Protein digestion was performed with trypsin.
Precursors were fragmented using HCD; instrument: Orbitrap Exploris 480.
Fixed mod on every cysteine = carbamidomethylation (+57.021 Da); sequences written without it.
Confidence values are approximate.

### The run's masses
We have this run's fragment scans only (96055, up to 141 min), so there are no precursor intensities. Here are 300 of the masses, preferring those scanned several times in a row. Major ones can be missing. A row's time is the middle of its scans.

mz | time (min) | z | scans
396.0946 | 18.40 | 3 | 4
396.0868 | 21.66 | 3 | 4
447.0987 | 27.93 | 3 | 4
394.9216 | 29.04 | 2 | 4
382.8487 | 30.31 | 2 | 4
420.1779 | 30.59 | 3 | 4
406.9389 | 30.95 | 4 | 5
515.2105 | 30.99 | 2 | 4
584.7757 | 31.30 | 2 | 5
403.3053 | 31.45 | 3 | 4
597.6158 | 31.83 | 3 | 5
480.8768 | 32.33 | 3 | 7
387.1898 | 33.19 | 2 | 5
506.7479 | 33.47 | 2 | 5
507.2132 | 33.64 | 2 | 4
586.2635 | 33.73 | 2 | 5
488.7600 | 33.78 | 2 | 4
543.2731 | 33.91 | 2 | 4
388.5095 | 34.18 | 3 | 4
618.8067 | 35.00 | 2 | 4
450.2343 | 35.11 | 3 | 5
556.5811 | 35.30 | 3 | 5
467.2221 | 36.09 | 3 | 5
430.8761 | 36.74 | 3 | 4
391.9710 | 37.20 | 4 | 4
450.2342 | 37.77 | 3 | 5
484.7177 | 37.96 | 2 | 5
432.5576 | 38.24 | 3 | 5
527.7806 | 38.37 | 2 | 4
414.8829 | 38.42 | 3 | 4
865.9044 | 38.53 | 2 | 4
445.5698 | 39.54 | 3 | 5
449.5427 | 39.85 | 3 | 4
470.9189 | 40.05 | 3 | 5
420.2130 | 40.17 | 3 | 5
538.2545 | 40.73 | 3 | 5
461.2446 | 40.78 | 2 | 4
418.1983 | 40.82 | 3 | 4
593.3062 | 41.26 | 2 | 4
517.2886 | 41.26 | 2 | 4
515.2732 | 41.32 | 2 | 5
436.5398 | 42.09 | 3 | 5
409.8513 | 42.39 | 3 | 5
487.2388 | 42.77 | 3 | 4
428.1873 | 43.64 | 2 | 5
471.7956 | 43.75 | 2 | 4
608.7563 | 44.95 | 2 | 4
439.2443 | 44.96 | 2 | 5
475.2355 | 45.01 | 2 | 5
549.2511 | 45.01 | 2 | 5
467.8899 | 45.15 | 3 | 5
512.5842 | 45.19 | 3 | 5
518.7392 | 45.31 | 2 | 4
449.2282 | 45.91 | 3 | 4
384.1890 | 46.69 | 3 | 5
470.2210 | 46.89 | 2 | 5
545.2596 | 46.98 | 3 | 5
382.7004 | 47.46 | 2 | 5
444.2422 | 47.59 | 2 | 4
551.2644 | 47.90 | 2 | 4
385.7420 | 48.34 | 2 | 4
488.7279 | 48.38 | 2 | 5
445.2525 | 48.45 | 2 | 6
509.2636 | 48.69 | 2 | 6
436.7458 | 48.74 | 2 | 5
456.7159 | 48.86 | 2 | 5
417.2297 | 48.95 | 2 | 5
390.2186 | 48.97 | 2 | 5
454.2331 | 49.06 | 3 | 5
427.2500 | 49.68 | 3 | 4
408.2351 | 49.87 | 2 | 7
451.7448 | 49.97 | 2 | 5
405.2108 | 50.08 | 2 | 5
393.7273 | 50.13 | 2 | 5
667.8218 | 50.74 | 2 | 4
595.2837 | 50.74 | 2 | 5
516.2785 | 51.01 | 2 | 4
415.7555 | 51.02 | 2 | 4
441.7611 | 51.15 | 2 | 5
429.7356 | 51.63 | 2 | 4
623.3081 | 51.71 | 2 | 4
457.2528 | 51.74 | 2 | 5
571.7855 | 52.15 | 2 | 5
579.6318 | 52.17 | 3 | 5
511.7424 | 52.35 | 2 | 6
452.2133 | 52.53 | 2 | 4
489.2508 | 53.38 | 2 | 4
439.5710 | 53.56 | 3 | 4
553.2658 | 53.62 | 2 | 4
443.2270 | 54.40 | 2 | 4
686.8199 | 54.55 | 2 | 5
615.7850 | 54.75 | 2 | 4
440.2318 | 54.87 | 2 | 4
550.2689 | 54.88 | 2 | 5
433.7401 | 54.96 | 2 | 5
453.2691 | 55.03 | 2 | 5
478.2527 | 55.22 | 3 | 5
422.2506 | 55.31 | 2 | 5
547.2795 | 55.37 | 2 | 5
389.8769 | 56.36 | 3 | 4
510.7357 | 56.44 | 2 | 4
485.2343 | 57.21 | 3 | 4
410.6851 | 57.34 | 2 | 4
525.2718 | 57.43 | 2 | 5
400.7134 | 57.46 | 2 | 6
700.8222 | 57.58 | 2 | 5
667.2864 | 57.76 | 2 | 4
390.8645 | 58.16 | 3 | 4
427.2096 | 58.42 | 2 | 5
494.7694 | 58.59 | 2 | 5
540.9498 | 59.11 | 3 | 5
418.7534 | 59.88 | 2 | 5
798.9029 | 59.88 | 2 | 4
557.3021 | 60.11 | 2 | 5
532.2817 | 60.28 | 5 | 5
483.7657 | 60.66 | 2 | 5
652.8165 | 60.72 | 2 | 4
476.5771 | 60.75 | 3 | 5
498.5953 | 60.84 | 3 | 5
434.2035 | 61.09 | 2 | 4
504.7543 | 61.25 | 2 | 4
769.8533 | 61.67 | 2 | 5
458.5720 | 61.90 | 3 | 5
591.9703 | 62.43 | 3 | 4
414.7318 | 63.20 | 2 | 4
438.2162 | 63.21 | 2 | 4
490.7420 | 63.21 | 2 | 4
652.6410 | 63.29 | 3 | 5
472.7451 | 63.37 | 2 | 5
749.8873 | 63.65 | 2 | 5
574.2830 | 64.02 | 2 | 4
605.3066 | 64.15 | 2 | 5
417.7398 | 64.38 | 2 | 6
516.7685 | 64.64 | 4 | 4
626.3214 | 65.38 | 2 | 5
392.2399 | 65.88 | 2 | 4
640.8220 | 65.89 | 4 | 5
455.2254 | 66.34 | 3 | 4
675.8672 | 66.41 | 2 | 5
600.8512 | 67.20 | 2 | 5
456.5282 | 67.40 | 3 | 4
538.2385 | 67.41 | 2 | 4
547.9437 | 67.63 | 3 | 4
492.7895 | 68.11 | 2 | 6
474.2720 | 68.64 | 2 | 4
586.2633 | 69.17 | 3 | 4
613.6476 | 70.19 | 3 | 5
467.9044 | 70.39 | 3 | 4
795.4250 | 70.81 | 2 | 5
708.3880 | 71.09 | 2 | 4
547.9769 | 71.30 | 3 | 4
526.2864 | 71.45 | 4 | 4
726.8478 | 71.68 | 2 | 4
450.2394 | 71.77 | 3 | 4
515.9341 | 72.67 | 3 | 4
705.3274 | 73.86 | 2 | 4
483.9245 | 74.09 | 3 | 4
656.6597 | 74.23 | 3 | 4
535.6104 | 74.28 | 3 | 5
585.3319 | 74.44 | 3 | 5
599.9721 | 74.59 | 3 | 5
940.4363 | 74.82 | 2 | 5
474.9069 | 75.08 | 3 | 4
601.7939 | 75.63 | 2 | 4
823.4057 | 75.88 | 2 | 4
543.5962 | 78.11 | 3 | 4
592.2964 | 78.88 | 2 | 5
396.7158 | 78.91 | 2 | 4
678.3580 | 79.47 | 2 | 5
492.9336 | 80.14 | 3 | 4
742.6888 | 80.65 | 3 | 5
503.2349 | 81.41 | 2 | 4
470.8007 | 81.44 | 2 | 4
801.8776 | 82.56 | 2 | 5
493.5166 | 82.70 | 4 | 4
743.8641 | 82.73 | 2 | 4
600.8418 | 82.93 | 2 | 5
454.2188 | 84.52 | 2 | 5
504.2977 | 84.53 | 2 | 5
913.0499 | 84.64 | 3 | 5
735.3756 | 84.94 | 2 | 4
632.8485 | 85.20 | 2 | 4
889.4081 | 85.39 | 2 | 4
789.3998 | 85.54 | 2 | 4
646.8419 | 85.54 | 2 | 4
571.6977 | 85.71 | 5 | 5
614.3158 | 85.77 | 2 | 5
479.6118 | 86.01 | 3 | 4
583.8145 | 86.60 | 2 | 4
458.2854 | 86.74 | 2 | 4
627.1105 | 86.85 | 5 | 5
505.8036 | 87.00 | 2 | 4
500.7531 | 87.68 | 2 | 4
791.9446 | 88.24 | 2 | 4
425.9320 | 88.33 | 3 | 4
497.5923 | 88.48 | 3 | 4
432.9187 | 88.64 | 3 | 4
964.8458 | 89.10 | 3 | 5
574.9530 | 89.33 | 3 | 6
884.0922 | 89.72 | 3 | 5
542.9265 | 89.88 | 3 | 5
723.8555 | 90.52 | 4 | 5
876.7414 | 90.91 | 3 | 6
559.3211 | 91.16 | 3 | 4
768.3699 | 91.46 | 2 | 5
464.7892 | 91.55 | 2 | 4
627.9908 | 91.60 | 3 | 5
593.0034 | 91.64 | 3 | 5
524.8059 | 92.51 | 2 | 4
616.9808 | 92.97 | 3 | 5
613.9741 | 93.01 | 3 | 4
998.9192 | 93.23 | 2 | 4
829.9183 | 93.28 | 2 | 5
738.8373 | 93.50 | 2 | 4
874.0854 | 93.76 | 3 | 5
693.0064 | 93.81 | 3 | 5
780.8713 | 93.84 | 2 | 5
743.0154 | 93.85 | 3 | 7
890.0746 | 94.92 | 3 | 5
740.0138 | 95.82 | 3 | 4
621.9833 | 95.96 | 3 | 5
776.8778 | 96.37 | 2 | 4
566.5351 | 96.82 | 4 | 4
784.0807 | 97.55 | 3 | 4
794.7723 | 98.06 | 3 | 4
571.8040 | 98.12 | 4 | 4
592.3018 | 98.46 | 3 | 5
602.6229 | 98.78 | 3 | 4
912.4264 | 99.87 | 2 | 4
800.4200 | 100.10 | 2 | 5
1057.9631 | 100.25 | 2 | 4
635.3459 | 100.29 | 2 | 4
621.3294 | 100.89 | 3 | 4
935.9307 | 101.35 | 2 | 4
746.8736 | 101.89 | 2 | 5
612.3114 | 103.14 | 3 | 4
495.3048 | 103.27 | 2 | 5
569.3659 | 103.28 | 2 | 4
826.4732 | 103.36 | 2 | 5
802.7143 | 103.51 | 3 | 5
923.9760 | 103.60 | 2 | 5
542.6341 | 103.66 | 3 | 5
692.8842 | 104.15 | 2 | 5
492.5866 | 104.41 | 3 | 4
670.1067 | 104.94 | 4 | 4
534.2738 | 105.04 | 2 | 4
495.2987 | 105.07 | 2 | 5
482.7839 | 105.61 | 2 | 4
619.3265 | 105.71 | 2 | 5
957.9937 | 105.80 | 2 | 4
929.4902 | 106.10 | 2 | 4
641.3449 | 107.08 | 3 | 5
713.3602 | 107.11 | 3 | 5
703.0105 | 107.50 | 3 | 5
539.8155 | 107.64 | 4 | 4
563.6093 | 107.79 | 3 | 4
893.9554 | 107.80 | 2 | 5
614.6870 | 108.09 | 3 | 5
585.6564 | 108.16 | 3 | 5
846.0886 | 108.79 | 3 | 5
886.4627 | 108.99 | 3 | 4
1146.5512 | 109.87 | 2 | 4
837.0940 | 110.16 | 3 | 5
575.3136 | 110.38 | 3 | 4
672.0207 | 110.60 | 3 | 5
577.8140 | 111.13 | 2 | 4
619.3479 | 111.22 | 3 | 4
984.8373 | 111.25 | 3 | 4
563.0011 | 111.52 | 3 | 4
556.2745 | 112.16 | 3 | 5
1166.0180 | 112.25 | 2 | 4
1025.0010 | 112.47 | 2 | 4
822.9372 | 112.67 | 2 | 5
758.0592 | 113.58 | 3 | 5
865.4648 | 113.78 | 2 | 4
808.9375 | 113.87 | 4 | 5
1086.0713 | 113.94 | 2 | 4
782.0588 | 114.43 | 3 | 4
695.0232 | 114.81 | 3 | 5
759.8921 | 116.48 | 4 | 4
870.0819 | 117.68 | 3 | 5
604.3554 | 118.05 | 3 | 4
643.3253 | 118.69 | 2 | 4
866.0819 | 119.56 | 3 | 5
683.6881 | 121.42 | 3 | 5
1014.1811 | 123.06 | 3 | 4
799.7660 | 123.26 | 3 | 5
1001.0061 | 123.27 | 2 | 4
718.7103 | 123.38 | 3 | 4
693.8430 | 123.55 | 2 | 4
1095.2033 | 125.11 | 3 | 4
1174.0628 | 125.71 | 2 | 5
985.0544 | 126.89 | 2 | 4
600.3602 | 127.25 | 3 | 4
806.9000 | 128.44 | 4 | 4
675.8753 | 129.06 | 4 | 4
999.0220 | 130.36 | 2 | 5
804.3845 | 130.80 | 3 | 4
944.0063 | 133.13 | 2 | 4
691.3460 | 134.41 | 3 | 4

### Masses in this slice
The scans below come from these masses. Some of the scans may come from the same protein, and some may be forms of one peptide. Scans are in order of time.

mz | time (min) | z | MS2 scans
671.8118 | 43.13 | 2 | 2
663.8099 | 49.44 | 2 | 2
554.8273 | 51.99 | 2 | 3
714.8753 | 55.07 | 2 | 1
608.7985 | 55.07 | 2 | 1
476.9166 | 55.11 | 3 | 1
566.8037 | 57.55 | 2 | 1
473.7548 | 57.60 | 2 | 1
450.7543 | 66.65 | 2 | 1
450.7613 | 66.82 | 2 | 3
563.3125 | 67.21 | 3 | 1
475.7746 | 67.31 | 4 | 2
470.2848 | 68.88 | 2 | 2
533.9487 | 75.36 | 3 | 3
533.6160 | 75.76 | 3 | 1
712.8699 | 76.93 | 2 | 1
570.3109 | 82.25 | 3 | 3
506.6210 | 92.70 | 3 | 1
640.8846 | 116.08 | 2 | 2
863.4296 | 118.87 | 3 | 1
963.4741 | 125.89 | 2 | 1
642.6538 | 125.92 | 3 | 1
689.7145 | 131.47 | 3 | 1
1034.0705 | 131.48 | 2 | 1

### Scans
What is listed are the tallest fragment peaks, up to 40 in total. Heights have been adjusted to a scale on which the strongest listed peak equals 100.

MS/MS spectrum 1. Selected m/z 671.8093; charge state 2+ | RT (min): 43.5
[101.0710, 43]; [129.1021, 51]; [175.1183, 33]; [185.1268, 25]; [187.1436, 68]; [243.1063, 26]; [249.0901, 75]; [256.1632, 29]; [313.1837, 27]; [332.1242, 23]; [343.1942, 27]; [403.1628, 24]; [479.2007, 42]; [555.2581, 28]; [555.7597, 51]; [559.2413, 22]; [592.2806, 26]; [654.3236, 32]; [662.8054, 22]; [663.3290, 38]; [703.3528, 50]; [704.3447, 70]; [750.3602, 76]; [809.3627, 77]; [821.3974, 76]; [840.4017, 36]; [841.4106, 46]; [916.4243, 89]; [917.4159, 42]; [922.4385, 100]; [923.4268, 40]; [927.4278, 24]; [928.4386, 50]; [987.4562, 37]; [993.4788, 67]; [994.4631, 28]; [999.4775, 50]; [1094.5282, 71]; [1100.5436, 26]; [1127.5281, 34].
Explained peaks: y1 175.1183, y4 479.2007, y5 592.2806, y6 663.3290, y7 750.3602, y8 821.3974, y9 922.4385, y10 993.4788, y11 1094.5282, b2 249.0901, b3-H2O 332.1242, b4-H2O 403.1628, precursor-H2O++ 662.8054
Interpretation: M(ox)TTATASAISGCR
Confidence: confident
Source protein: Coenzyme A transferase (pRL90030, Q1M8K6, Rhizobium johnstonii)

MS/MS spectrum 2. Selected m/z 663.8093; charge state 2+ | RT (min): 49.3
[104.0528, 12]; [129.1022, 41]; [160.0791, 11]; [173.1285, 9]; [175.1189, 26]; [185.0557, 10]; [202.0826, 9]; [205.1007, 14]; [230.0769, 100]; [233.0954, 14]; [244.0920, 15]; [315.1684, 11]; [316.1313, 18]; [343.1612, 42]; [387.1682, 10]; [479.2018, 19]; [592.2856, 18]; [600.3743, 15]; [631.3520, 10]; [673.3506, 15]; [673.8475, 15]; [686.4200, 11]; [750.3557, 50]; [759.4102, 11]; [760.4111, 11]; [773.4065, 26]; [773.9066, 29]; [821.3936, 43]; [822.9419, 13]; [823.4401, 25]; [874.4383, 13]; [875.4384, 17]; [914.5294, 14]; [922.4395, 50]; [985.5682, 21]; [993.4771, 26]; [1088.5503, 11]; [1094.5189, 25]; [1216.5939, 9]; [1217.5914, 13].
Relative to scan 1, this peptide measures about 16.00 Da lighter. Recurring here: scan 1's y1, y4, y5, y7, y8, y9, y10 and y11. Moved by the same mass: that scan's b2 to 233.0954.
Explained peaks: y1 175.1189, y4 479.2018, y5 592.2856, y7 750.3557, y8 821.3936, y9 922.4395, y10 993.4771, y11 1094.5189, b2 233.0954, b3-H2O 316.1313, b4-H2O 387.1682, a2 205.1007, immonium M 104.0528
Interpretation: MTTATASAISGCR
Confidence: confident
Source protein: Coenzyme A transferase (pRL90030, Q1M8K6, Rhizobium johnstonii)
Probably mixed in: DNLVTVKENVDQQEAKR [z=3] - b2 230.0769, b3 343.1612, y5 631.3520, y6 759.4102, y7 874.4383, y10 1216.5939

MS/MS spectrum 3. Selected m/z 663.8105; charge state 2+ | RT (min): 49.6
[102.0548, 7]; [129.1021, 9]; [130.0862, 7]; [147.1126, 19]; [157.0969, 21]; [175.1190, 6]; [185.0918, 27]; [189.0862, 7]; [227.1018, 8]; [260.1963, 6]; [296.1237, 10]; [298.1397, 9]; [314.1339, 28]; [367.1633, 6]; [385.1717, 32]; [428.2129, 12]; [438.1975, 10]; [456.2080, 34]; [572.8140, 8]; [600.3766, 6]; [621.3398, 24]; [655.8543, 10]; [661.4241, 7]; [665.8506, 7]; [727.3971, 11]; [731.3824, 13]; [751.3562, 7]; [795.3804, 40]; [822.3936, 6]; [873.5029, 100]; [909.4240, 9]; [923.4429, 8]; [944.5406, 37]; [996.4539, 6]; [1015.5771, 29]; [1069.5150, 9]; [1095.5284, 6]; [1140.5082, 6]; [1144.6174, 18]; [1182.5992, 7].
Explained peaks: y1 175.1190, y7-NH3++ 367.1633
Interpretation: MTTATASAISGCR
Confidence: possible
Source protein: Coenzyme A transferase (pRL90030, Q1M8K6, Rhizobium johnstonii), if the peptide is right
Probably mixed in: STGSSNPYNM(ox)VR [z=2] - b2 189.0862, y6 795.3804, y7 909.4240, y8 996.4539, y10 1140.5082

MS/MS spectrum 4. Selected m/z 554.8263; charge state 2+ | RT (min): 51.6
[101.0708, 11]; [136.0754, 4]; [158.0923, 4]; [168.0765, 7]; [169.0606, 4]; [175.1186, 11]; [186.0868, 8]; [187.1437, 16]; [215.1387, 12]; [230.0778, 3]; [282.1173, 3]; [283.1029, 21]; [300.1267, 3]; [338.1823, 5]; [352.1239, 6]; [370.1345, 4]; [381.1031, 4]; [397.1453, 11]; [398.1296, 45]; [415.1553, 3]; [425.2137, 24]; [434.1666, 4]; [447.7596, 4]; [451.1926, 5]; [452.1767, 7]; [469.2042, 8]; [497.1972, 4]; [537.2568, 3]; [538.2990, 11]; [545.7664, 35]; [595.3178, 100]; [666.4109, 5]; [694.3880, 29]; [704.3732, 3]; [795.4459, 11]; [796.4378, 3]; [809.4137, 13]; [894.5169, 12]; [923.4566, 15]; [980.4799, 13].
Explained peaks: y1 175.1186, y7 795.4459, y8 894.5169, y8++ 447.7596, b2 215.1387, y1-NH3 158.0923, a2 187.1437
Interpretation: TLVEAHVIAR
Confidence: probable
Source protein: Coenzyme A transferase (pRL90030, Q1M8K6, Rhizobium johnstonii)
Probably mixed in: QGNDVGLSYR [z=2] - b2 186.0868, y2 338.1823, b4 415.1553, y3 425.2137, y4 538.2990, y5 595.3178, y6 694.3880, y7 809.4137, y8 923.4566, y9 980.4799

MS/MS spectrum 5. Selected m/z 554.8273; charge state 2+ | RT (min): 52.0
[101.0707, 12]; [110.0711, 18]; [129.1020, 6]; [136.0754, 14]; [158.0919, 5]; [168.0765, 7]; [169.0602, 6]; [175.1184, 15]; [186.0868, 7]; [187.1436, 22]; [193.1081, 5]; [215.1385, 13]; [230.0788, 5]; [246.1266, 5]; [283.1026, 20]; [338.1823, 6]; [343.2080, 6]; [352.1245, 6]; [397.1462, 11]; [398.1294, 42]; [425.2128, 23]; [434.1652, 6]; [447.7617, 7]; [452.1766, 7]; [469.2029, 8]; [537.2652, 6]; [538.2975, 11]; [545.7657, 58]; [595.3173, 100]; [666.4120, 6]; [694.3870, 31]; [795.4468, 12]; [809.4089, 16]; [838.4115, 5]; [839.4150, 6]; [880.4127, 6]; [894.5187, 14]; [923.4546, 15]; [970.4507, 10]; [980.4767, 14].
The same precursor as scan 4 and at about the same time. Recurring here: scan 4's b2, y1, y7, y8 and y8++.
Explained peaks: y1 175.1184, y6 666.4120, y7 795.4468, y8 894.5187, y8++ 447.7617, b2 215.1385, y1-NH3 158.0919, a2 187.1436, immonium H 110.0711
Interpretation: TLVEAHVIAR
Confidence: probable
Source protein: Coenzyme A transferase (pRL90030, Q1M8K6, Rhizobium johnstonii)
Probably mixed in: QGNDVGLSYR [z=2] - b2 186.0868, y2 338.1823, y3 425.2128, y4 538.2975, y5 595.3173, y6 694.3870, y8 923.4546, y9 980.4767

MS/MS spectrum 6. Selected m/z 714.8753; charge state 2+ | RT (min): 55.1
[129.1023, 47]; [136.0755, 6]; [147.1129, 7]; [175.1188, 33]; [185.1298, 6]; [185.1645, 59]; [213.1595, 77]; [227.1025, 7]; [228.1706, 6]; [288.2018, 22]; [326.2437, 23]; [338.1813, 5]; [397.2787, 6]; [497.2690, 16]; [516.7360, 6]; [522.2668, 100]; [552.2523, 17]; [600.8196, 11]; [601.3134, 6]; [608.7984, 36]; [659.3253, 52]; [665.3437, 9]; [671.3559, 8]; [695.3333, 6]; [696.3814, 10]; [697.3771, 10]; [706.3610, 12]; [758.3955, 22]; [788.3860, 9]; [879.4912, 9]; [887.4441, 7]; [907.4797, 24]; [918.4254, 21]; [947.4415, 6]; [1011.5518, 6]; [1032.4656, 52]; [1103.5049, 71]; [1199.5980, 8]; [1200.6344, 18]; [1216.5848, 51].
Explained peaks: y1 175.1188, y2 338.1813, y4 522.2668, y5 659.3253, y6 758.3955, y7 918.4254, y8 1032.4656, y8++ 516.7360, y9 1103.5049, y9++ 552.2523, y10 1216.5848, y10++ 608.7984, y11++ 665.3437, b2 213.1595, b3 326.2437, b4 397.2787, b6 671.3559, b8 907.4797, a2 185.1645, a8 879.4912, precursor-NH3++ 706.3610, int. IA 185.1298, immonium Y 136.0755
Interpretation: VIIANCVHPSYR
Confidence: confident
Source protein: Coenzyme A transferase (pRL90030, Q1M8K6, Rhizobium johnstonii)

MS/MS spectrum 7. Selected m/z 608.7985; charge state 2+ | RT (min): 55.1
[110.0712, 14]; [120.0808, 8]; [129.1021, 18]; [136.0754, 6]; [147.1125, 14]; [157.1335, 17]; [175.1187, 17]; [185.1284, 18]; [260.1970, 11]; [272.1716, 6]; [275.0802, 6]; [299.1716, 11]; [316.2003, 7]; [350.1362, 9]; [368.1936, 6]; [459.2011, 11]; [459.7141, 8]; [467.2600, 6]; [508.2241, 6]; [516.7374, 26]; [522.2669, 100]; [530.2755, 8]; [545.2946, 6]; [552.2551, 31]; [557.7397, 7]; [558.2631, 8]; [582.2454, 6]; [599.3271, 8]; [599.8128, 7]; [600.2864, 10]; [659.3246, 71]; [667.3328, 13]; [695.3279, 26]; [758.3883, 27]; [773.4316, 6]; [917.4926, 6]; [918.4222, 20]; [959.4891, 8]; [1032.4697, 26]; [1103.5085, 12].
Against scan 6, the neutral mass is about 212.15 Da lighter. Recurring here: that scan's y4, y5, y6, y7, y8, y8++, y9 and y9++. Moved by the same mass: that scan's b4 to 185.1284 (b2 here), b6 to 459.2011 (b4 here), b8 to 695.3279 (b6 here).
Explained peaks: y1 175.1187, y4 522.2669, y5 659.3246, y6 758.3883, y7 918.4222, y7++ 459.7141, y8 1032.4697, y8++ 516.7374, y9 1103.5085, y9++ 552.2551, b2 185.1284, b3 299.1716, b4 459.2011, b5 558.2631, b6 695.3279, y8-NH3++ 508.2241, a2 157.1335, a5 530.2755, a6 667.3328, precursor-NH3++ 600.2864, int. NC 275.0802, immonium H 110.0712, immonium Y 136.0754
Interpretation: IANCVHPSYR
Confidence: confident
Source protein: Coenzyme A transferase (pRL90030, Q1M8K6, Rhizobium johnstonii)

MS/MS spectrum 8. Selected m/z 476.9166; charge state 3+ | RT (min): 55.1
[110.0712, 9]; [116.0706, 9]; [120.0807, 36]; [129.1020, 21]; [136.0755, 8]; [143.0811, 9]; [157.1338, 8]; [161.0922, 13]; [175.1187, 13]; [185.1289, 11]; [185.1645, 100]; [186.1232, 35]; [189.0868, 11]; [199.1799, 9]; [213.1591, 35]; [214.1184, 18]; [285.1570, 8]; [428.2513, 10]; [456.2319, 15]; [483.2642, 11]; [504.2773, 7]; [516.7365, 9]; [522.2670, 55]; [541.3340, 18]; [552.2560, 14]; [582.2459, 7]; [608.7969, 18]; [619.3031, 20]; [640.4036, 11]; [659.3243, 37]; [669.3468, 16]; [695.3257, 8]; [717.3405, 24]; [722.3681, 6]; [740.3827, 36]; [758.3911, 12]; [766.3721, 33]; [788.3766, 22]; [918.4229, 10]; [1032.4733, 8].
Same neutral mass as scan 6, at another charge and at about the same time. Recurring here: scan 6's y4, y5, y6, y7, y8, y8++, y9++ and y10++.
Explained peaks: y1 175.1187, y4 522.2670, y5 659.3243, y6 758.3911, y7 918.4229, y8 1032.4733, y8++ 516.7365, y9++ 552.2560, y10++ 608.7969, b2 213.1591, y6-H2O 740.3827, b11-NH3++ 619.3031, a2 185.1645, int. IA-CO 157.1338, int. IA 185.1289, immonium H 110.0712, immonium Y 136.0755
Interpretation: VIIANCVHPSYR
Confidence: confident
Source protein: Coenzyme A transferase (pRL90030, Q1M8K6, Rhizobium johnstonii)

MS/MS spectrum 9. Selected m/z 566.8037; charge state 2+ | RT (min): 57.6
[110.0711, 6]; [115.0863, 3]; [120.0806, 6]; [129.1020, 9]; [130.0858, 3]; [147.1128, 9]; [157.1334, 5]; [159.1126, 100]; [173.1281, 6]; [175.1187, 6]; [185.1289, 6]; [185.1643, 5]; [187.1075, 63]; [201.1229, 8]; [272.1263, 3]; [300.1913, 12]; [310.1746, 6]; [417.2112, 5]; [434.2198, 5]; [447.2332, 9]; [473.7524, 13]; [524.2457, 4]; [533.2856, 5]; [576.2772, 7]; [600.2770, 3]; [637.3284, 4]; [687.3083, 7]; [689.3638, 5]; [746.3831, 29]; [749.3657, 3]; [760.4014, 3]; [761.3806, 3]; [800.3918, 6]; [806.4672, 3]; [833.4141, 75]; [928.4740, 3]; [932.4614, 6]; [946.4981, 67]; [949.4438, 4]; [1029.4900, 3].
Explained peaks: y1 147.1128, y2 310.1746, y3 447.2332, y4 576.2772, y5 689.3638, y6 746.3831, y7 833.4141, y7++ 417.2112, y8 946.4981, y8++ 473.7524, b2 187.1075, b3 300.1913, y1-H2O 129.1020, y1-NH3 130.0858, a2 159.1126, int. LS-CO 173.1281, int. LS 201.1229, immonium H 110.0711
Interpretation: SVLSGIEHYK
Confidence: confident
Source protein: Coenzyme A transferase (pRL90030, Q1M8K6, Rhizobium johnstonii)

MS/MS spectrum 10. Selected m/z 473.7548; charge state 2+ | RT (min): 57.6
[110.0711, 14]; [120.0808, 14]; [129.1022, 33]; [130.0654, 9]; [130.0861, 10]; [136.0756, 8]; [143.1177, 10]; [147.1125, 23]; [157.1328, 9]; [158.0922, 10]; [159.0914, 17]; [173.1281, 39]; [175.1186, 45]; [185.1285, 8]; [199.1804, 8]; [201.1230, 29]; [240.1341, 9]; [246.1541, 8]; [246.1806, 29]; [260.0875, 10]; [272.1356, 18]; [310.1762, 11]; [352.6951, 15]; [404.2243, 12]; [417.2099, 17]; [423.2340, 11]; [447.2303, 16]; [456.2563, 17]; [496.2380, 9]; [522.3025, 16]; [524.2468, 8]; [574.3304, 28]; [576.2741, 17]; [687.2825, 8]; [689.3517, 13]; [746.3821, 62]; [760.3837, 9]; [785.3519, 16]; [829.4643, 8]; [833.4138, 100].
Compared with scan 9, the neutral mass is about 186.10 Da lighter. Shared peaks include scan 9's y1, y2, y3, y4, y6, y7 and y7++.
Explained peaks: y1 147.1125, y2 310.1762, y3 447.2303, y4 576.2741, y6 746.3821, y7 833.4138, y7++ 417.2099, b2 201.1230, y1-H2O 129.1022, y1-NH3 130.0861, b3-H2O 240.1341, a2 173.1281, immonium H 110.0711, immonium Y 136.0756
Interpretation: LSGIEHYK
Confidence: confident
Source protein: Coenzyme A transferase (pRL90030, Q1M8K6, Rhizobium johnstonii)

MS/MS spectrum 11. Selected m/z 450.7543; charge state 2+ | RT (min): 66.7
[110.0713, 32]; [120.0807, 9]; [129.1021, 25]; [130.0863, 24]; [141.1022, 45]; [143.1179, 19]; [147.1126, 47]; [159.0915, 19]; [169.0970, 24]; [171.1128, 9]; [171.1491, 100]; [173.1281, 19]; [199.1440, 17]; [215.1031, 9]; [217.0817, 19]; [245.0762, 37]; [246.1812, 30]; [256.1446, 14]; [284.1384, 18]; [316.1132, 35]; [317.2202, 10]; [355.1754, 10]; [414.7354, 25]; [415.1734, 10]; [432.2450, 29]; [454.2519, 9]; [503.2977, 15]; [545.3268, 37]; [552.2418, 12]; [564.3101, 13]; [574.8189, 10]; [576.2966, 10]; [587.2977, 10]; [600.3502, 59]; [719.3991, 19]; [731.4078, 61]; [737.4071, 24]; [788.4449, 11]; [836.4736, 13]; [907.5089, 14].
Explained peaks: y1 147.1126, y2 246.1812, y4 432.2450, y5 545.3268, y6 731.4078, y7++ 414.7354, b2 169.0970, b3 355.1754, y1-H2O 129.1021, y1-NH3 130.0863, a2 141.1022, immonium W 159.0915
Interpretation: APWIGEVK at M+1
Confidence: confident
Source protein: pyridoxal kinase (pdxK, Q1MA38, Rhizobium johnstonii)

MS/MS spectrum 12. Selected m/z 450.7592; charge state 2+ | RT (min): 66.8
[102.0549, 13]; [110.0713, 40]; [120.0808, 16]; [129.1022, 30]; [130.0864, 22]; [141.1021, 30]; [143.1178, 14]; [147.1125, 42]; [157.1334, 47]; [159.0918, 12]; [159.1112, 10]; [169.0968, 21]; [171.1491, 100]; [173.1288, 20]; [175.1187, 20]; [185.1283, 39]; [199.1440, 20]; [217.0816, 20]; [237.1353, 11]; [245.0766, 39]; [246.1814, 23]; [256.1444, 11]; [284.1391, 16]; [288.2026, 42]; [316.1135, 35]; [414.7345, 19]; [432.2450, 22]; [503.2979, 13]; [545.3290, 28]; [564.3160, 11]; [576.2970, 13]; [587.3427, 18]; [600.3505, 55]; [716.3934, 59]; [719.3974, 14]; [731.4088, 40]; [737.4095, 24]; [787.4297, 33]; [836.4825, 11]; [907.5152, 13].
Explained peaks: y1 147.1125, y2 246.1814, y4 432.2450, y5 545.3290, y6 731.4088, y7++ 414.7345, b2 169.0968, y1-H2O 129.1022, y1-NH3 130.0864, a2 141.1021, immonium E 102.0549, immonium W 159.0918
Interpretation: APWIGEVK at M+1
Confidence: probable
Source protein: pyridoxal kinase (pdxK, Q1MA38, Rhizobium johnstonii)

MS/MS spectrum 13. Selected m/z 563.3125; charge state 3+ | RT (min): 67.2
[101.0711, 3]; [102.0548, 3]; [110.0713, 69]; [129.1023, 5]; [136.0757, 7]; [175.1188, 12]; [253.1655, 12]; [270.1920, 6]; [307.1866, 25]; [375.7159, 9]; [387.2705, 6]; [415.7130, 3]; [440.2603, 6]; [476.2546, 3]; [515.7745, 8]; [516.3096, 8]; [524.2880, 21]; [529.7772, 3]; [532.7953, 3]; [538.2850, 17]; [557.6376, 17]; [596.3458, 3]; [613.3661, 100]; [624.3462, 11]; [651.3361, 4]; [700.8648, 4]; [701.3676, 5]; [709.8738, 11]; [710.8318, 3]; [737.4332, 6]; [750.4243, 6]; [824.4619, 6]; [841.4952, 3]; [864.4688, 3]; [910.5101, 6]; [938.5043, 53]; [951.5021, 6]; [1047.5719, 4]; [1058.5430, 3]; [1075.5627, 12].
Explained peaks: y1 175.1188, y3 387.2705, y4 516.3096, y5 613.3661, y5++ 307.1866, y6 750.4243, y6++ 375.7159, y7 864.4688, y8 951.5021, y8++ 476.2546, y9++ 532.7953, y12++ 709.8738, b2 270.1920, b5 624.3462, b6 737.4332, b7 824.4619, b8 938.5043, b9 1075.5627, b9++ 538.2850, b11++ 651.3361, b12++ 700.8648, y5-NH3 596.3458, b2-NH3 253.1655, b9-NH3 1058.5430, b9-NH3++ 529.7772, a8 910.5101, a9 1047.5719, precursor-NH3+++ 557.6376, immonium Q 101.0711, immonium E 102.0548, immonium H 110.0713, b12++ iso1 701.3676
Interpretation: LRPQEISNHPEVIR
Confidence: confident
Source protein: Coenzyme A transferase (pRL90030, Q1M8K6, Rhizobium johnstonii)

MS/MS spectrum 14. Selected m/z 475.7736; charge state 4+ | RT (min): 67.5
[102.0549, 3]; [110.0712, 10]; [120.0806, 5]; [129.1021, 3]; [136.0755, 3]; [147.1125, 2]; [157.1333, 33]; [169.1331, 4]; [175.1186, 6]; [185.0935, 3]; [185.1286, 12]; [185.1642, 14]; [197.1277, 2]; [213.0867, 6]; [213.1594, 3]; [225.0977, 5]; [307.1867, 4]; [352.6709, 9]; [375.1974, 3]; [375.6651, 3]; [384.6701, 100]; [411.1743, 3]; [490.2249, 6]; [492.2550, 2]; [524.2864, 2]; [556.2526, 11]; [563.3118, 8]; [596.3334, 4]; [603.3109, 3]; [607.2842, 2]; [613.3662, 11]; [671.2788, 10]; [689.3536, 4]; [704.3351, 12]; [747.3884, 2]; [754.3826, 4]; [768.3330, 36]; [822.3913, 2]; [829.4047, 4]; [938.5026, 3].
Compared with scan 13, this peptide measures about 212.15 Da heavier. Shared peaks include that scan's y1, y5 and y5++.
Explained peaks: y1 175.1186, y5 613.3662, y5++ 307.1867, y14+++ 563.3118, y15+++ 596.3334, b2 213.1594, y9-NH3++ 524.2864, a2 185.1642, immonium E 102.0549, immonium H 110.0712
Interpretation: LVLRPQEISNHPEVIR
Confidence: probable
Source protein: Coenzyme A transferase (pRL90030, Q1M8K6, Rhizobium johnstonii)
Probably mixed in: ALSHWPEIDAER [z=3] - b2 185.1286, y3 375.1974, y4 490.2249, y5 603.3109, y7 829.4047

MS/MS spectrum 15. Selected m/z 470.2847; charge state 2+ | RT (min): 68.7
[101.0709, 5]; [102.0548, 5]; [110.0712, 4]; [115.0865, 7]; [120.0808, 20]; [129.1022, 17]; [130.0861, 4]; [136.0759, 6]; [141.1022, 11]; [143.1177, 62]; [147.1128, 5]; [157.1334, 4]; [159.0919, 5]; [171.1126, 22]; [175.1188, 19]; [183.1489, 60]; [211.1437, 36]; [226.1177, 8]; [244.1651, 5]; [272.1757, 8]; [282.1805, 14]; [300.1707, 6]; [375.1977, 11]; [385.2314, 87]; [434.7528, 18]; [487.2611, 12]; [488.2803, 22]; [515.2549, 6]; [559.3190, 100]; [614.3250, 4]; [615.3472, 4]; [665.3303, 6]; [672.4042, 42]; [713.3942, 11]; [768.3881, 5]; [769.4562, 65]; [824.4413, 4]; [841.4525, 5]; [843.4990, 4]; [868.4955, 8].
Explained peaks: y1 175.1188, y3 375.1977, y4 488.2803, y5 559.3190, y6 672.4042, y7 769.4562, y7++ 385.2314, b2 171.1126, a2 143.1177, int. PL-CO 183.1489, int. PL 211.1437, int. PLA 282.1805, immonium E 102.0548
Interpretation: AVPLALAER
Confidence: confident
Source protein: Coenzyme A transferase (pRL90030, Q1M8K6, Rhizobium johnstonii)

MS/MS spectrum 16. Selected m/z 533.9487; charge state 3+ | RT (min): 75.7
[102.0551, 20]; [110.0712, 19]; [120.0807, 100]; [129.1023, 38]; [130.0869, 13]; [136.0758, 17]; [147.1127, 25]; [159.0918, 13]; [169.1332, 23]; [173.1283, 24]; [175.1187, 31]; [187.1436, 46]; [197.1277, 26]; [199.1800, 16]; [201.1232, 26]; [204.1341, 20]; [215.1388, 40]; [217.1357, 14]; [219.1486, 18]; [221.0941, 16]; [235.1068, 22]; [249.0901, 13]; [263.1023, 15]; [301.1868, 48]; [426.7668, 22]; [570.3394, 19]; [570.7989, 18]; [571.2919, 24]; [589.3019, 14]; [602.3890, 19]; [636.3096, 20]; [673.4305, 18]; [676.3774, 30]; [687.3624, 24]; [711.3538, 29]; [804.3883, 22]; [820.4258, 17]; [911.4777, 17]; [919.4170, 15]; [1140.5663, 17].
Explained peaks: y1 175.1187, y6 711.3538, y8 911.4777, y11 1140.5663, y11++ 570.7989, y12++ 636.3096, b2 215.1388, b2-H2O 197.1277, a2 187.1436, immonium H 110.0712
Interpretation: ITLMTGASLGHNLDR at M+1
Confidence: probable
Source protein: Coenzyme A transferase (pRL90030, Q1M8K6, Rhizobium johnstonii)

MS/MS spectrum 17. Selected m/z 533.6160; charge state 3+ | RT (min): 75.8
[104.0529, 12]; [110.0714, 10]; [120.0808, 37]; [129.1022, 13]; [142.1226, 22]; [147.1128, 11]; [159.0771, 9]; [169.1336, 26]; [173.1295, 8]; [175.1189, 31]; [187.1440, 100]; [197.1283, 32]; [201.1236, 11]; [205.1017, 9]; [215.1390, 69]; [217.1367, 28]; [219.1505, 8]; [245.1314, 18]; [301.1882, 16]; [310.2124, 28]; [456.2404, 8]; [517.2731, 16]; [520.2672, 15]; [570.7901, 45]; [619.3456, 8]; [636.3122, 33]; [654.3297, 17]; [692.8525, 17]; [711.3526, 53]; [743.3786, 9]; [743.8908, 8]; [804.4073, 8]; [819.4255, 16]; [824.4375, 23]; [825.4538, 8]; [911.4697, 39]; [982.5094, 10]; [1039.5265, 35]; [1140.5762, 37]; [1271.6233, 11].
Explained peaks: y1 175.1189, y4 517.2731, y5 654.3297, y6 711.3526, y7 824.4375, y8 911.4697, y8++ 456.2404, y9 982.5094, y10 1039.5265, y10++ 520.2672, y11 1140.5762, y11++ 570.7901, y12 1271.6233, y12++ 636.3122, y13++ 692.8525, y14++ 743.3786, b2 215.1390, b2-H2O 197.1283, b3-H2O 310.2124, a2 187.1440, int. TG 159.0771, int. SL-CO 173.1295, int. SL 201.1236, int. LM-CO 217.1367, int. LM 245.1314, immonium M 104.0529, immonium H 110.0714
Interpretation: ITLMTGASLGHNLDR
Confidence: confident
Source protein: Coenzyme A transferase (pRL90030, Q1M8K6, Rhizobium johnstonii)

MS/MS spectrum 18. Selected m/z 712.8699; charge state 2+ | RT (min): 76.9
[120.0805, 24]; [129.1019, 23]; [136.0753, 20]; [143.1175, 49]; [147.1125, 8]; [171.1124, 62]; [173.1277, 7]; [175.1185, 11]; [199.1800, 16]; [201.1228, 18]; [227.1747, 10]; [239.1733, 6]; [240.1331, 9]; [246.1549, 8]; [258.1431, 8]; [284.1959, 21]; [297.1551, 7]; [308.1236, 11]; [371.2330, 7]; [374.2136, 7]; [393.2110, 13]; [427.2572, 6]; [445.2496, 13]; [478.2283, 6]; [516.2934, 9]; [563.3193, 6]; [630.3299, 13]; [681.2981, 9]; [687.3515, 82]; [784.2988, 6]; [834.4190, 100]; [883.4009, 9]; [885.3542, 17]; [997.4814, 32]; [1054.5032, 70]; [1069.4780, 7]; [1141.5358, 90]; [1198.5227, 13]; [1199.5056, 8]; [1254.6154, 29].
Explained peaks: y1 175.1185, y2 246.1549, y3 374.2136, y4 445.2496, y6 630.3299, y7 687.3515, y8 834.4190, y9 997.4814, y10 1054.5032, y11 1141.5358, y12 1254.6154, b2 171.1124, b3 284.1959, a2 143.1175, int. LS-CO 173.1277, int. LS 201.1228, int. LSG-H2O 240.1331, int. LSG 258.1431, int. SGY 308.1236, immonium F 120.0805, immonium Y 136.0753
Interpretation: AVLSGYFGNAAQAR
Confidence: confident
Source protein: pyridoxal kinase (pdxK, Q1MA38, Rhizobium johnstonii)
Probably mixed in: LIEAITYDEDSR [z=2] - b2 227.1747, b4 427.2572, y7 885.3542, y9 1069.4780, y10 1198.5227

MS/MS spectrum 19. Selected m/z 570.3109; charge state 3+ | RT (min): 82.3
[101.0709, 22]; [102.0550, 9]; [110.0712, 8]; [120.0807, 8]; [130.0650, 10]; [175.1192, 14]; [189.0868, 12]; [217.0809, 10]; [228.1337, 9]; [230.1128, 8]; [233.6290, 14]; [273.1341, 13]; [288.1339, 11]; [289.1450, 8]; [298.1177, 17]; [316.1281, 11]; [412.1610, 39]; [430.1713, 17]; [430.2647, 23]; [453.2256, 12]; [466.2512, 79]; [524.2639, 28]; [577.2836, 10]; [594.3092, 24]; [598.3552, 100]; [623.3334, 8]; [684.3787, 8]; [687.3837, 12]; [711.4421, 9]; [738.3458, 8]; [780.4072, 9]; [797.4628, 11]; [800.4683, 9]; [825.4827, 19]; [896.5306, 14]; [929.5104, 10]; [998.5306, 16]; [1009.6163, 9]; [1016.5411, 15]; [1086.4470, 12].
Explained peaks: y1 175.1192, y6 684.3787, y7 797.4628, y8 896.5306, y9 1009.6163, b2 217.0809, a2 189.0868, immonium E 102.0550, immonium H 110.0712
Interpretation: SENAAGAVIVISSHVVR
Confidence: probable
Source protein: pyridoxal kinase (pdxK, Q1MA38, Rhizobium johnstonii)
Probably mixed in: EWNIPAPVSK [z=2] - b2 316.1281, b3 430.1713, y4 430.2647, y6 598.3552, y7 711.4421, y8 825.4827

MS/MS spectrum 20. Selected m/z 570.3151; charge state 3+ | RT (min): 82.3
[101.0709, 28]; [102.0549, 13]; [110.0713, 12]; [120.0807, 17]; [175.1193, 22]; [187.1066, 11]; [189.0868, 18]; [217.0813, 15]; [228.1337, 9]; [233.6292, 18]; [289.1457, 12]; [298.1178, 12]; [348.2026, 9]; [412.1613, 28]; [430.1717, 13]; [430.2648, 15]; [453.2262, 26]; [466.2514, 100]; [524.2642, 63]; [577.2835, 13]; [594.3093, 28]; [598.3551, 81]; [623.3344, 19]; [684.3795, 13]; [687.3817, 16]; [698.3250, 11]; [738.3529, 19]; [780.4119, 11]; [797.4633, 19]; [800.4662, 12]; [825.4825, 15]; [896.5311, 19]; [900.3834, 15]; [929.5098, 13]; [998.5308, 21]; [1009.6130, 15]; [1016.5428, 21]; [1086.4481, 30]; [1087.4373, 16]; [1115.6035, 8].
The same precursor as scan 19 and at about the same time. The peaks in common include scan 19's b2, y1, y6, y7, y8 and y9.
Explained peaks: y1 175.1193, y6 684.3795, y7 797.4633, y8 896.5311, y9 1009.6130, b2 217.0813, a2 189.0868, immonium E 102.0549, immonium H 110.0713
Interpretation: SENAAGAVIVISSHVVR
Confidence: probable
Source protein: pyridoxal kinase (pdxK, Q1MA38, Rhizobium johnstonii)
Probably mixed in: AGFAHDVSDADVAFMR [z=3] - y3 453.2262, y4 524.2642, y5 623.3344, b7 698.3250, b9 900.3834, b11 1086.4481

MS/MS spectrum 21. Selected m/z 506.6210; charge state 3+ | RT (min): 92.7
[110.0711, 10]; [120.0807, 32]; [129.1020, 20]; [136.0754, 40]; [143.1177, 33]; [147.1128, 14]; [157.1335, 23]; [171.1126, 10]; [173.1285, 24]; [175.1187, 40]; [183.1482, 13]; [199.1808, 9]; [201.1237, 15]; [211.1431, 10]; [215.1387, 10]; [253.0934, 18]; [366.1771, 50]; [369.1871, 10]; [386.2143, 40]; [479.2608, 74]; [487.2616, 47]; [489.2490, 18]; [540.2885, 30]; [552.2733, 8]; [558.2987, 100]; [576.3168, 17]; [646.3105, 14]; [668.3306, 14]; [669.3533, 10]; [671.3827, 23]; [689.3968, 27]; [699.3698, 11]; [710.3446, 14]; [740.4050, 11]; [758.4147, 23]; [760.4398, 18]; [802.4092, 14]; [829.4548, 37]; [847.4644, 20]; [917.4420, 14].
Explained peaks: y1 175.1187, y3 386.2143, y4 487.2616, y5 558.2987, y6 671.3827, y7 758.4147, y8 829.4548, b2 253.0934, b3 366.1771, b4 479.2608, b5 576.3168, b6 689.3968, b7 760.4398, b8 847.4644, y3-NH3 369.1871, y5-H2O 540.2885, y7-H2O 740.4050, int. SL-CO 173.1285, int. IP-CO 183.1482, int. SL 201.1237, int. IP 211.1431, immonium H 110.0711
Interpretation: DHLIPLASLATPNR
Confidence: confident
Source protein: pyridoxal kinase (pdxK, Q1MA38, Rhizobium johnstonii)

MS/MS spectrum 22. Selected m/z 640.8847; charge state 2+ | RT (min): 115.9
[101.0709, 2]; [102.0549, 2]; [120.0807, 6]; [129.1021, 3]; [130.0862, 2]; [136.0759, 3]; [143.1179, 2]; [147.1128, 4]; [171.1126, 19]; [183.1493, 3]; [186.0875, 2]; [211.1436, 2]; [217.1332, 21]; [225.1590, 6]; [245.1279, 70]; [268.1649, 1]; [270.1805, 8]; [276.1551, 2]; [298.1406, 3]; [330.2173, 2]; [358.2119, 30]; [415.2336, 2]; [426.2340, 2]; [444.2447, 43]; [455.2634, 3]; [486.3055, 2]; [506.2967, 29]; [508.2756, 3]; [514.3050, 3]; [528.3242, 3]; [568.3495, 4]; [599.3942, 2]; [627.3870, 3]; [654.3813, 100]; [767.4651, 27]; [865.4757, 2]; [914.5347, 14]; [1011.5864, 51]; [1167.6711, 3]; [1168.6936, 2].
Explained peaks: y1 147.1128, y2 276.1551, y4 444.2447, y6 654.3813, y7 767.4651, y8 914.5347, y9 1011.5864, y9++ 506.2967, y11 1167.6711, b2 171.1126, b3 270.1805, b5 514.3050, b6 627.3870, y1-H2O 129.1021, y1-NH3 130.0862, y4-H2O 426.2340, a2 143.1179, a5 486.3055, a6 599.3942, int. IP-CO 183.1493, int. IP 211.1436, int. PF-CO 217.1332, int. PF 245.1279, int. PAE 298.1406, int. PFI 358.2119, int. PFIP 455.2634, int. PIPAE 508.2756, int. PFIPI 568.3495, immonium E 102.0549, immonium F 120.0807
Interpretation: IGVPFIPIPAEK
Confidence: confident
Source protein: Coenzyme A transferase (pRL90030, Q1M8K6, Rhizobium johnstonii)

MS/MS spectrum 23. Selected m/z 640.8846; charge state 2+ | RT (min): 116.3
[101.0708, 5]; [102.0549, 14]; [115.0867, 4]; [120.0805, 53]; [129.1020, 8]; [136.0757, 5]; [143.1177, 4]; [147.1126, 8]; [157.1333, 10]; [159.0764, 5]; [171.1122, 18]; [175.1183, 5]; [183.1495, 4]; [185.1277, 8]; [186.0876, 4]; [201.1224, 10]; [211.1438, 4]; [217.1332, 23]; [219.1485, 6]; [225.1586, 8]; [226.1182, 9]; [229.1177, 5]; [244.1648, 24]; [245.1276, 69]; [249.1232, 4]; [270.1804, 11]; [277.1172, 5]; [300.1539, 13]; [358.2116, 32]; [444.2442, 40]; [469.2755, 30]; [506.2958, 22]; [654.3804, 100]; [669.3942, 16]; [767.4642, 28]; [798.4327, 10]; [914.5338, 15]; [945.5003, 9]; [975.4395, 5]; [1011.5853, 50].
The same precursor as scan 22 and at about the same time. Shared peaks include that scan's b3, y1, y4, y6, y7, y8, y9 and y9++.
Explained peaks: y1 147.1126, y4 444.2442, y6 654.3804, y7 767.4642, y8 914.5338, y9 1011.5853, y9++ 506.2958, b2 171.1122, b3 270.1804, y1-H2O 129.1020, a2 143.1177, int. IP-CO 183.1495, int. IP 211.1438, int. PF-CO 217.1332, int. PF 245.1276, int. PFI 358.2116, immonium E 102.0549, immonium F 120.0805
Interpretation: IGVPFIPIPAEK
Confidence: confident
Source protein: Coenzyme A transferase (pRL90030, Q1M8K6, Rhizobium johnstonii)
Probably mixed in: LADLFDNGEFESLPQPK [z=3] - b2 185.1277, y2 244.1648, b3 300.1539, y4 469.2755, y6 669.3942, y7 798.4327, y8 945.5003, b9 975.4395

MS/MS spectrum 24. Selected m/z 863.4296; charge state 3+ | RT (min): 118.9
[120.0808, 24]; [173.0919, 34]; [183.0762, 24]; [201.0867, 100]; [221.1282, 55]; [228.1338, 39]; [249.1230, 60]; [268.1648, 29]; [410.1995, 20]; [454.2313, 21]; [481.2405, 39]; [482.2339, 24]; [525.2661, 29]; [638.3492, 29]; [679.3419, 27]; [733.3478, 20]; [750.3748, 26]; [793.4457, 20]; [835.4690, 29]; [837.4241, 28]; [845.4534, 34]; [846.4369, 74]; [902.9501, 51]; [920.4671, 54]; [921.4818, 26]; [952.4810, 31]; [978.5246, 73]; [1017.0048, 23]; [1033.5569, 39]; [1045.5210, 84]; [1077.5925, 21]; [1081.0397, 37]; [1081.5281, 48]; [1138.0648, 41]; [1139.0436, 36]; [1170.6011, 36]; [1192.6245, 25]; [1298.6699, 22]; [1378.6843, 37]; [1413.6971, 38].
Explained peaks: y8 920.4671, y9 1033.5569, y10 1170.6011, y11 1298.6699, y12 1413.6971, y14++ 837.4241, y15++ 902.9501, y16++ 952.4810, y17++ 1017.0048, y18++ 1045.5210, y19++ 1081.0397, y20++ 1138.0648, b2 201.0867, b2-H2O 183.0762, b4-H2O 410.1995, b5-H2O 481.2405, a2 173.0919, int. IN 228.1338, immonium F 120.0808
Interpretation: EAINAGEVMFIDQHLSETVESLR
Confidence: confident
Source protein: Coenzyme A transferase (pRL90030, Q1M8K6, Rhizobium johnstonii)

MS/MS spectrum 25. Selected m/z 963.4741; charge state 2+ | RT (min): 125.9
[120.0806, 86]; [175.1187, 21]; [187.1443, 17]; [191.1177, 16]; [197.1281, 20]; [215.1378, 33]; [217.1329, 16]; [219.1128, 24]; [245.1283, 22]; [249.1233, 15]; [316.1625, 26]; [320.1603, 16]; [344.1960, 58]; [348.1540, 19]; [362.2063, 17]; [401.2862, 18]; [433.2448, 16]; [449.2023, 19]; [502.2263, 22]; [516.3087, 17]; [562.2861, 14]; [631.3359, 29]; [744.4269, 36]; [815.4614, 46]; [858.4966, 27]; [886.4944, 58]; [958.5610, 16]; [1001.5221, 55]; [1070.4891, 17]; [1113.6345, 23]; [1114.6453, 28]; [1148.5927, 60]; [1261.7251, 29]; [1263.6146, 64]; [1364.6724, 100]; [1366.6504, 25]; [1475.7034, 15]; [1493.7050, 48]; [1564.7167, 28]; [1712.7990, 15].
Explained peaks: y1 175.1187, y3 401.2862, y4 516.3087, y5 631.3359, y6 744.4269, y7 815.4614, y8 886.4944, y9 1001.5221, y10 1148.5927, y11 1263.6146, y12 1364.6724, y13 1493.7050, b2 215.1378, b3 362.2063, b4 433.2448, b5 562.2861, y13-H2O 1475.7034, b2-H2O 197.1281, b3-H2O 344.1960, a2 187.1443, int. FA-CO 191.1177, int. FA 219.1128, int. TF 249.1233, int. TFA 320.1603, int. FAE 348.1540, int. TFAE 449.2023, immonium F 120.0806
Interpretation: LTFAETDFDAAIDDLIR
Confidence: confident
Source protein: pyridoxal kinase (pdxK, Q1MA38, Rhizobium johnstonii)

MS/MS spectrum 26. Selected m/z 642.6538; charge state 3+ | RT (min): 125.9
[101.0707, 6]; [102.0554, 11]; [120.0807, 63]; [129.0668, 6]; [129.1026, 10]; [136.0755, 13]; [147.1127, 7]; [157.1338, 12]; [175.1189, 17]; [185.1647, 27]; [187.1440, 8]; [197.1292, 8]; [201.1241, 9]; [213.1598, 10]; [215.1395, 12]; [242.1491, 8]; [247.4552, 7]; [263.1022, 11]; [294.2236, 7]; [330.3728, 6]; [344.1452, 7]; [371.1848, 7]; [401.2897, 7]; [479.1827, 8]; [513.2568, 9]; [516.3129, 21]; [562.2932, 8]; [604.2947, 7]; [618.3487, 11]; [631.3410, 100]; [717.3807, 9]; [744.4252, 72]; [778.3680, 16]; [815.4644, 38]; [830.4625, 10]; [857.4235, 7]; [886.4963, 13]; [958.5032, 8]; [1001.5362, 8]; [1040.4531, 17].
Same neutral mass as scan 25, in a different charge state and at about the same time. The peaks in common include scan 25's y1, y3, y4, y5, y6, y7, y8 and y9.
Explained peaks: y1 175.1189, y3 401.2897, y4 516.3129, y5 631.3410, y6 744.4252, y7 815.4644, y8 886.4963, y9 1001.5362, b2 215.1395, b5 562.2932, b7 778.3680, b9 1040.4531, b2-H2O 197.1292, a2 187.1440, int. DF 263.1022, int. IDD 344.1452, immonium E 102.0554, immonium F 120.0807
Interpretation: LTFAETDFDAAIDDLIR
Confidence: confident
Source protein: pyridoxal kinase (pdxK, Q1MA38, Rhizobium johnstonii)

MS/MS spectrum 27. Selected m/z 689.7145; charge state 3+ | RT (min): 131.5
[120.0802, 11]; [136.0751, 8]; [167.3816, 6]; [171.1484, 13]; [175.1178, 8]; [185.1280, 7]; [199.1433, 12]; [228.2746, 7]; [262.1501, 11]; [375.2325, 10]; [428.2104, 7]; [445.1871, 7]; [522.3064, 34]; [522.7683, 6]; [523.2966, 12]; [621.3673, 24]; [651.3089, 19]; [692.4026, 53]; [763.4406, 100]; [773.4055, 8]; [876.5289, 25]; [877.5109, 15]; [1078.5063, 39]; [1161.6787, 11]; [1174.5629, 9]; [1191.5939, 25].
Explained peaks: y1 175.1178, y2 262.1501, y3 375.2325, y4 522.3064, y5 621.3673, y6 692.4026, y7 763.4406, y8 876.5289, b2 199.1433, b4 428.2104, b11 1078.5063, b12 1191.5939, b12-NH3 1174.5629, a2 171.1484, int. IA 185.1280, immonium F 120.0802
Interpretation: VVDNPPNGLGDLIAAVFLSR
Confidence: confident
Source protein: pyridoxal kinase (pdxK, Q1MA38, Rhizobium johnstonii)

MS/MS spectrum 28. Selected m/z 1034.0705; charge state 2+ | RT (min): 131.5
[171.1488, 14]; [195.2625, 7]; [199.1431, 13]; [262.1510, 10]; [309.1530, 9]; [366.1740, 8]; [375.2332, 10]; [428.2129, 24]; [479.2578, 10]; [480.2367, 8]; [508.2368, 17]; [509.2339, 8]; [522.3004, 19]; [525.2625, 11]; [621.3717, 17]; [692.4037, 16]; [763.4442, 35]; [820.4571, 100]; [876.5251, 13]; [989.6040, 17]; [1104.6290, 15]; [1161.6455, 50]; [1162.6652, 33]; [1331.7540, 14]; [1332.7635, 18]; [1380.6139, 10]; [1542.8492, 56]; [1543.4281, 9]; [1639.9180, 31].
Same neutral mass as scan 27, in a different charge state and at about the same time. The peaks in common include that scan's b4, y2, y3, y4, y5, y6, y7 and y8.
Explained peaks: y2 262.1510, y3 375.2332, y4 522.3004, y5 621.3717, y6 692.4037, y7 763.4442, y8 876.5251, y9 989.6040, y10 1104.6290, y11 1161.6455, y13 1331.7540, y15 1542.8492, y16 1639.9180, y16++ 820.4571, b2 199.1431, b4 428.2129, b5 525.2625, b5-NH3 508.2368, a2 171.1488, int. NPP 309.1530, int. PPNG 366.1740, int. PPNGL 479.2578, y13 iso1 1332.7635
Interpretation: VVDNPPNGLGDLIAAVFLSR
Confidence: confident
Source protein: pyridoxal kinase (pdxK, Q1MA38, Rhizobium johnstonii)

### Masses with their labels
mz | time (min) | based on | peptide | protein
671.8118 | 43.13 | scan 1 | M(ox)TTATASAISGCR | Coenzyme A transferase (Q1M8K6)
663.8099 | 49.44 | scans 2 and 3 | MTTATASAISGCR | Coenzyme A transferase (Q1M8K6)
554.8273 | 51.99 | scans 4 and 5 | TLVEAHVIAR | Coenzyme A transferase (Q1M8K6)
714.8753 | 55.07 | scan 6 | VIIANCVHPSYR | Coenzyme A transferase (Q1M8K6)
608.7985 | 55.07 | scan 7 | IANCVHPSYR | Coenzyme A transferase (Q1M8K6)
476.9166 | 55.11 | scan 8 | VIIANCVHPSYR | Coenzyme A transferase (Q1M8K6)
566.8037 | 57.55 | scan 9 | SVLSGIEHYK | Coenzyme A transferase (Q1M8K6)
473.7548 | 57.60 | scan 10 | LSGIEHYK | Coenzyme A transferase (Q1M8K6)
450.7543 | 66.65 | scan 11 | APWIGEVK at M+1 | pdxK
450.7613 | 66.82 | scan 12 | APWIGEVK at M+1 | pdxK
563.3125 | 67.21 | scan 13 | LRPQEISNHPEVIR | Coenzyme A transferase (Q1M8K6)
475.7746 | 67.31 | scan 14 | LVLRPQEISNHPEVIR | Coenzyme A transferase (Q1M8K6)
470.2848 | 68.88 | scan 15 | AVPLALAER | Coenzyme A transferase (Q1M8K6)
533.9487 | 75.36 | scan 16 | ITLMTGASLGHNLDR at M+1 | Coenzyme A transferase (Q1M8K6)
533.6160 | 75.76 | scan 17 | ITLMTGASLGHNLDR | Coenzyme A transferase (Q1M8K6)
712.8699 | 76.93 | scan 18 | AVLSGYFGNAAQAR | pdxK
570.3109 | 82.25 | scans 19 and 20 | SENAAGAVIVISSHVVR | pdxK
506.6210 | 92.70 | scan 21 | DHLIPLASLATPNR | pdxK
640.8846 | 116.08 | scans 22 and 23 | IGVPFIPIPAEK | Coenzyme A transferase (Q1M8K6)
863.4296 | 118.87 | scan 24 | EAINAGEVMFIDQHLSETVESLR | Coenzyme A transferase (Q1M8K6)
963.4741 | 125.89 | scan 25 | LTFAETDFDAAIDDLIR | pdxK
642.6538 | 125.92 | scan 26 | LTFAETDFDAAIDDLIR | pdxK
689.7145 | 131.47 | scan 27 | VVDNPPNGLGDLIAAVFLSR | pdxK
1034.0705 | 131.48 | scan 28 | VVDNPPNGLGDLIAAVFLSR | pdxK

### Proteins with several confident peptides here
- Scans 1, 2, 4, 5, 6, 7, 8, 9, 10, 13, 14, 15, 16, 17, 22, 23 and 24: 12 peptides of Coenzyme A transferase (pRL90030, Q1M8K6, Rhizobium johnstonii). These scans cover residues 44-52, 60-84, 96-118, 199-210, 320-329, 332-347, 446-457 and 494-506 of its 506 residues. Scan 3 may belong here too.
- Scans 11, 12, 18, 19, 20, 21, 25, 26, 27 and 28: 6 peptides of pyridoxal kinase (pdxK, Q1MA38, Rhizobium johnstonii). These scans cover residues 23-39, 78-116, 158-171 and 230-249 of its 312 residues.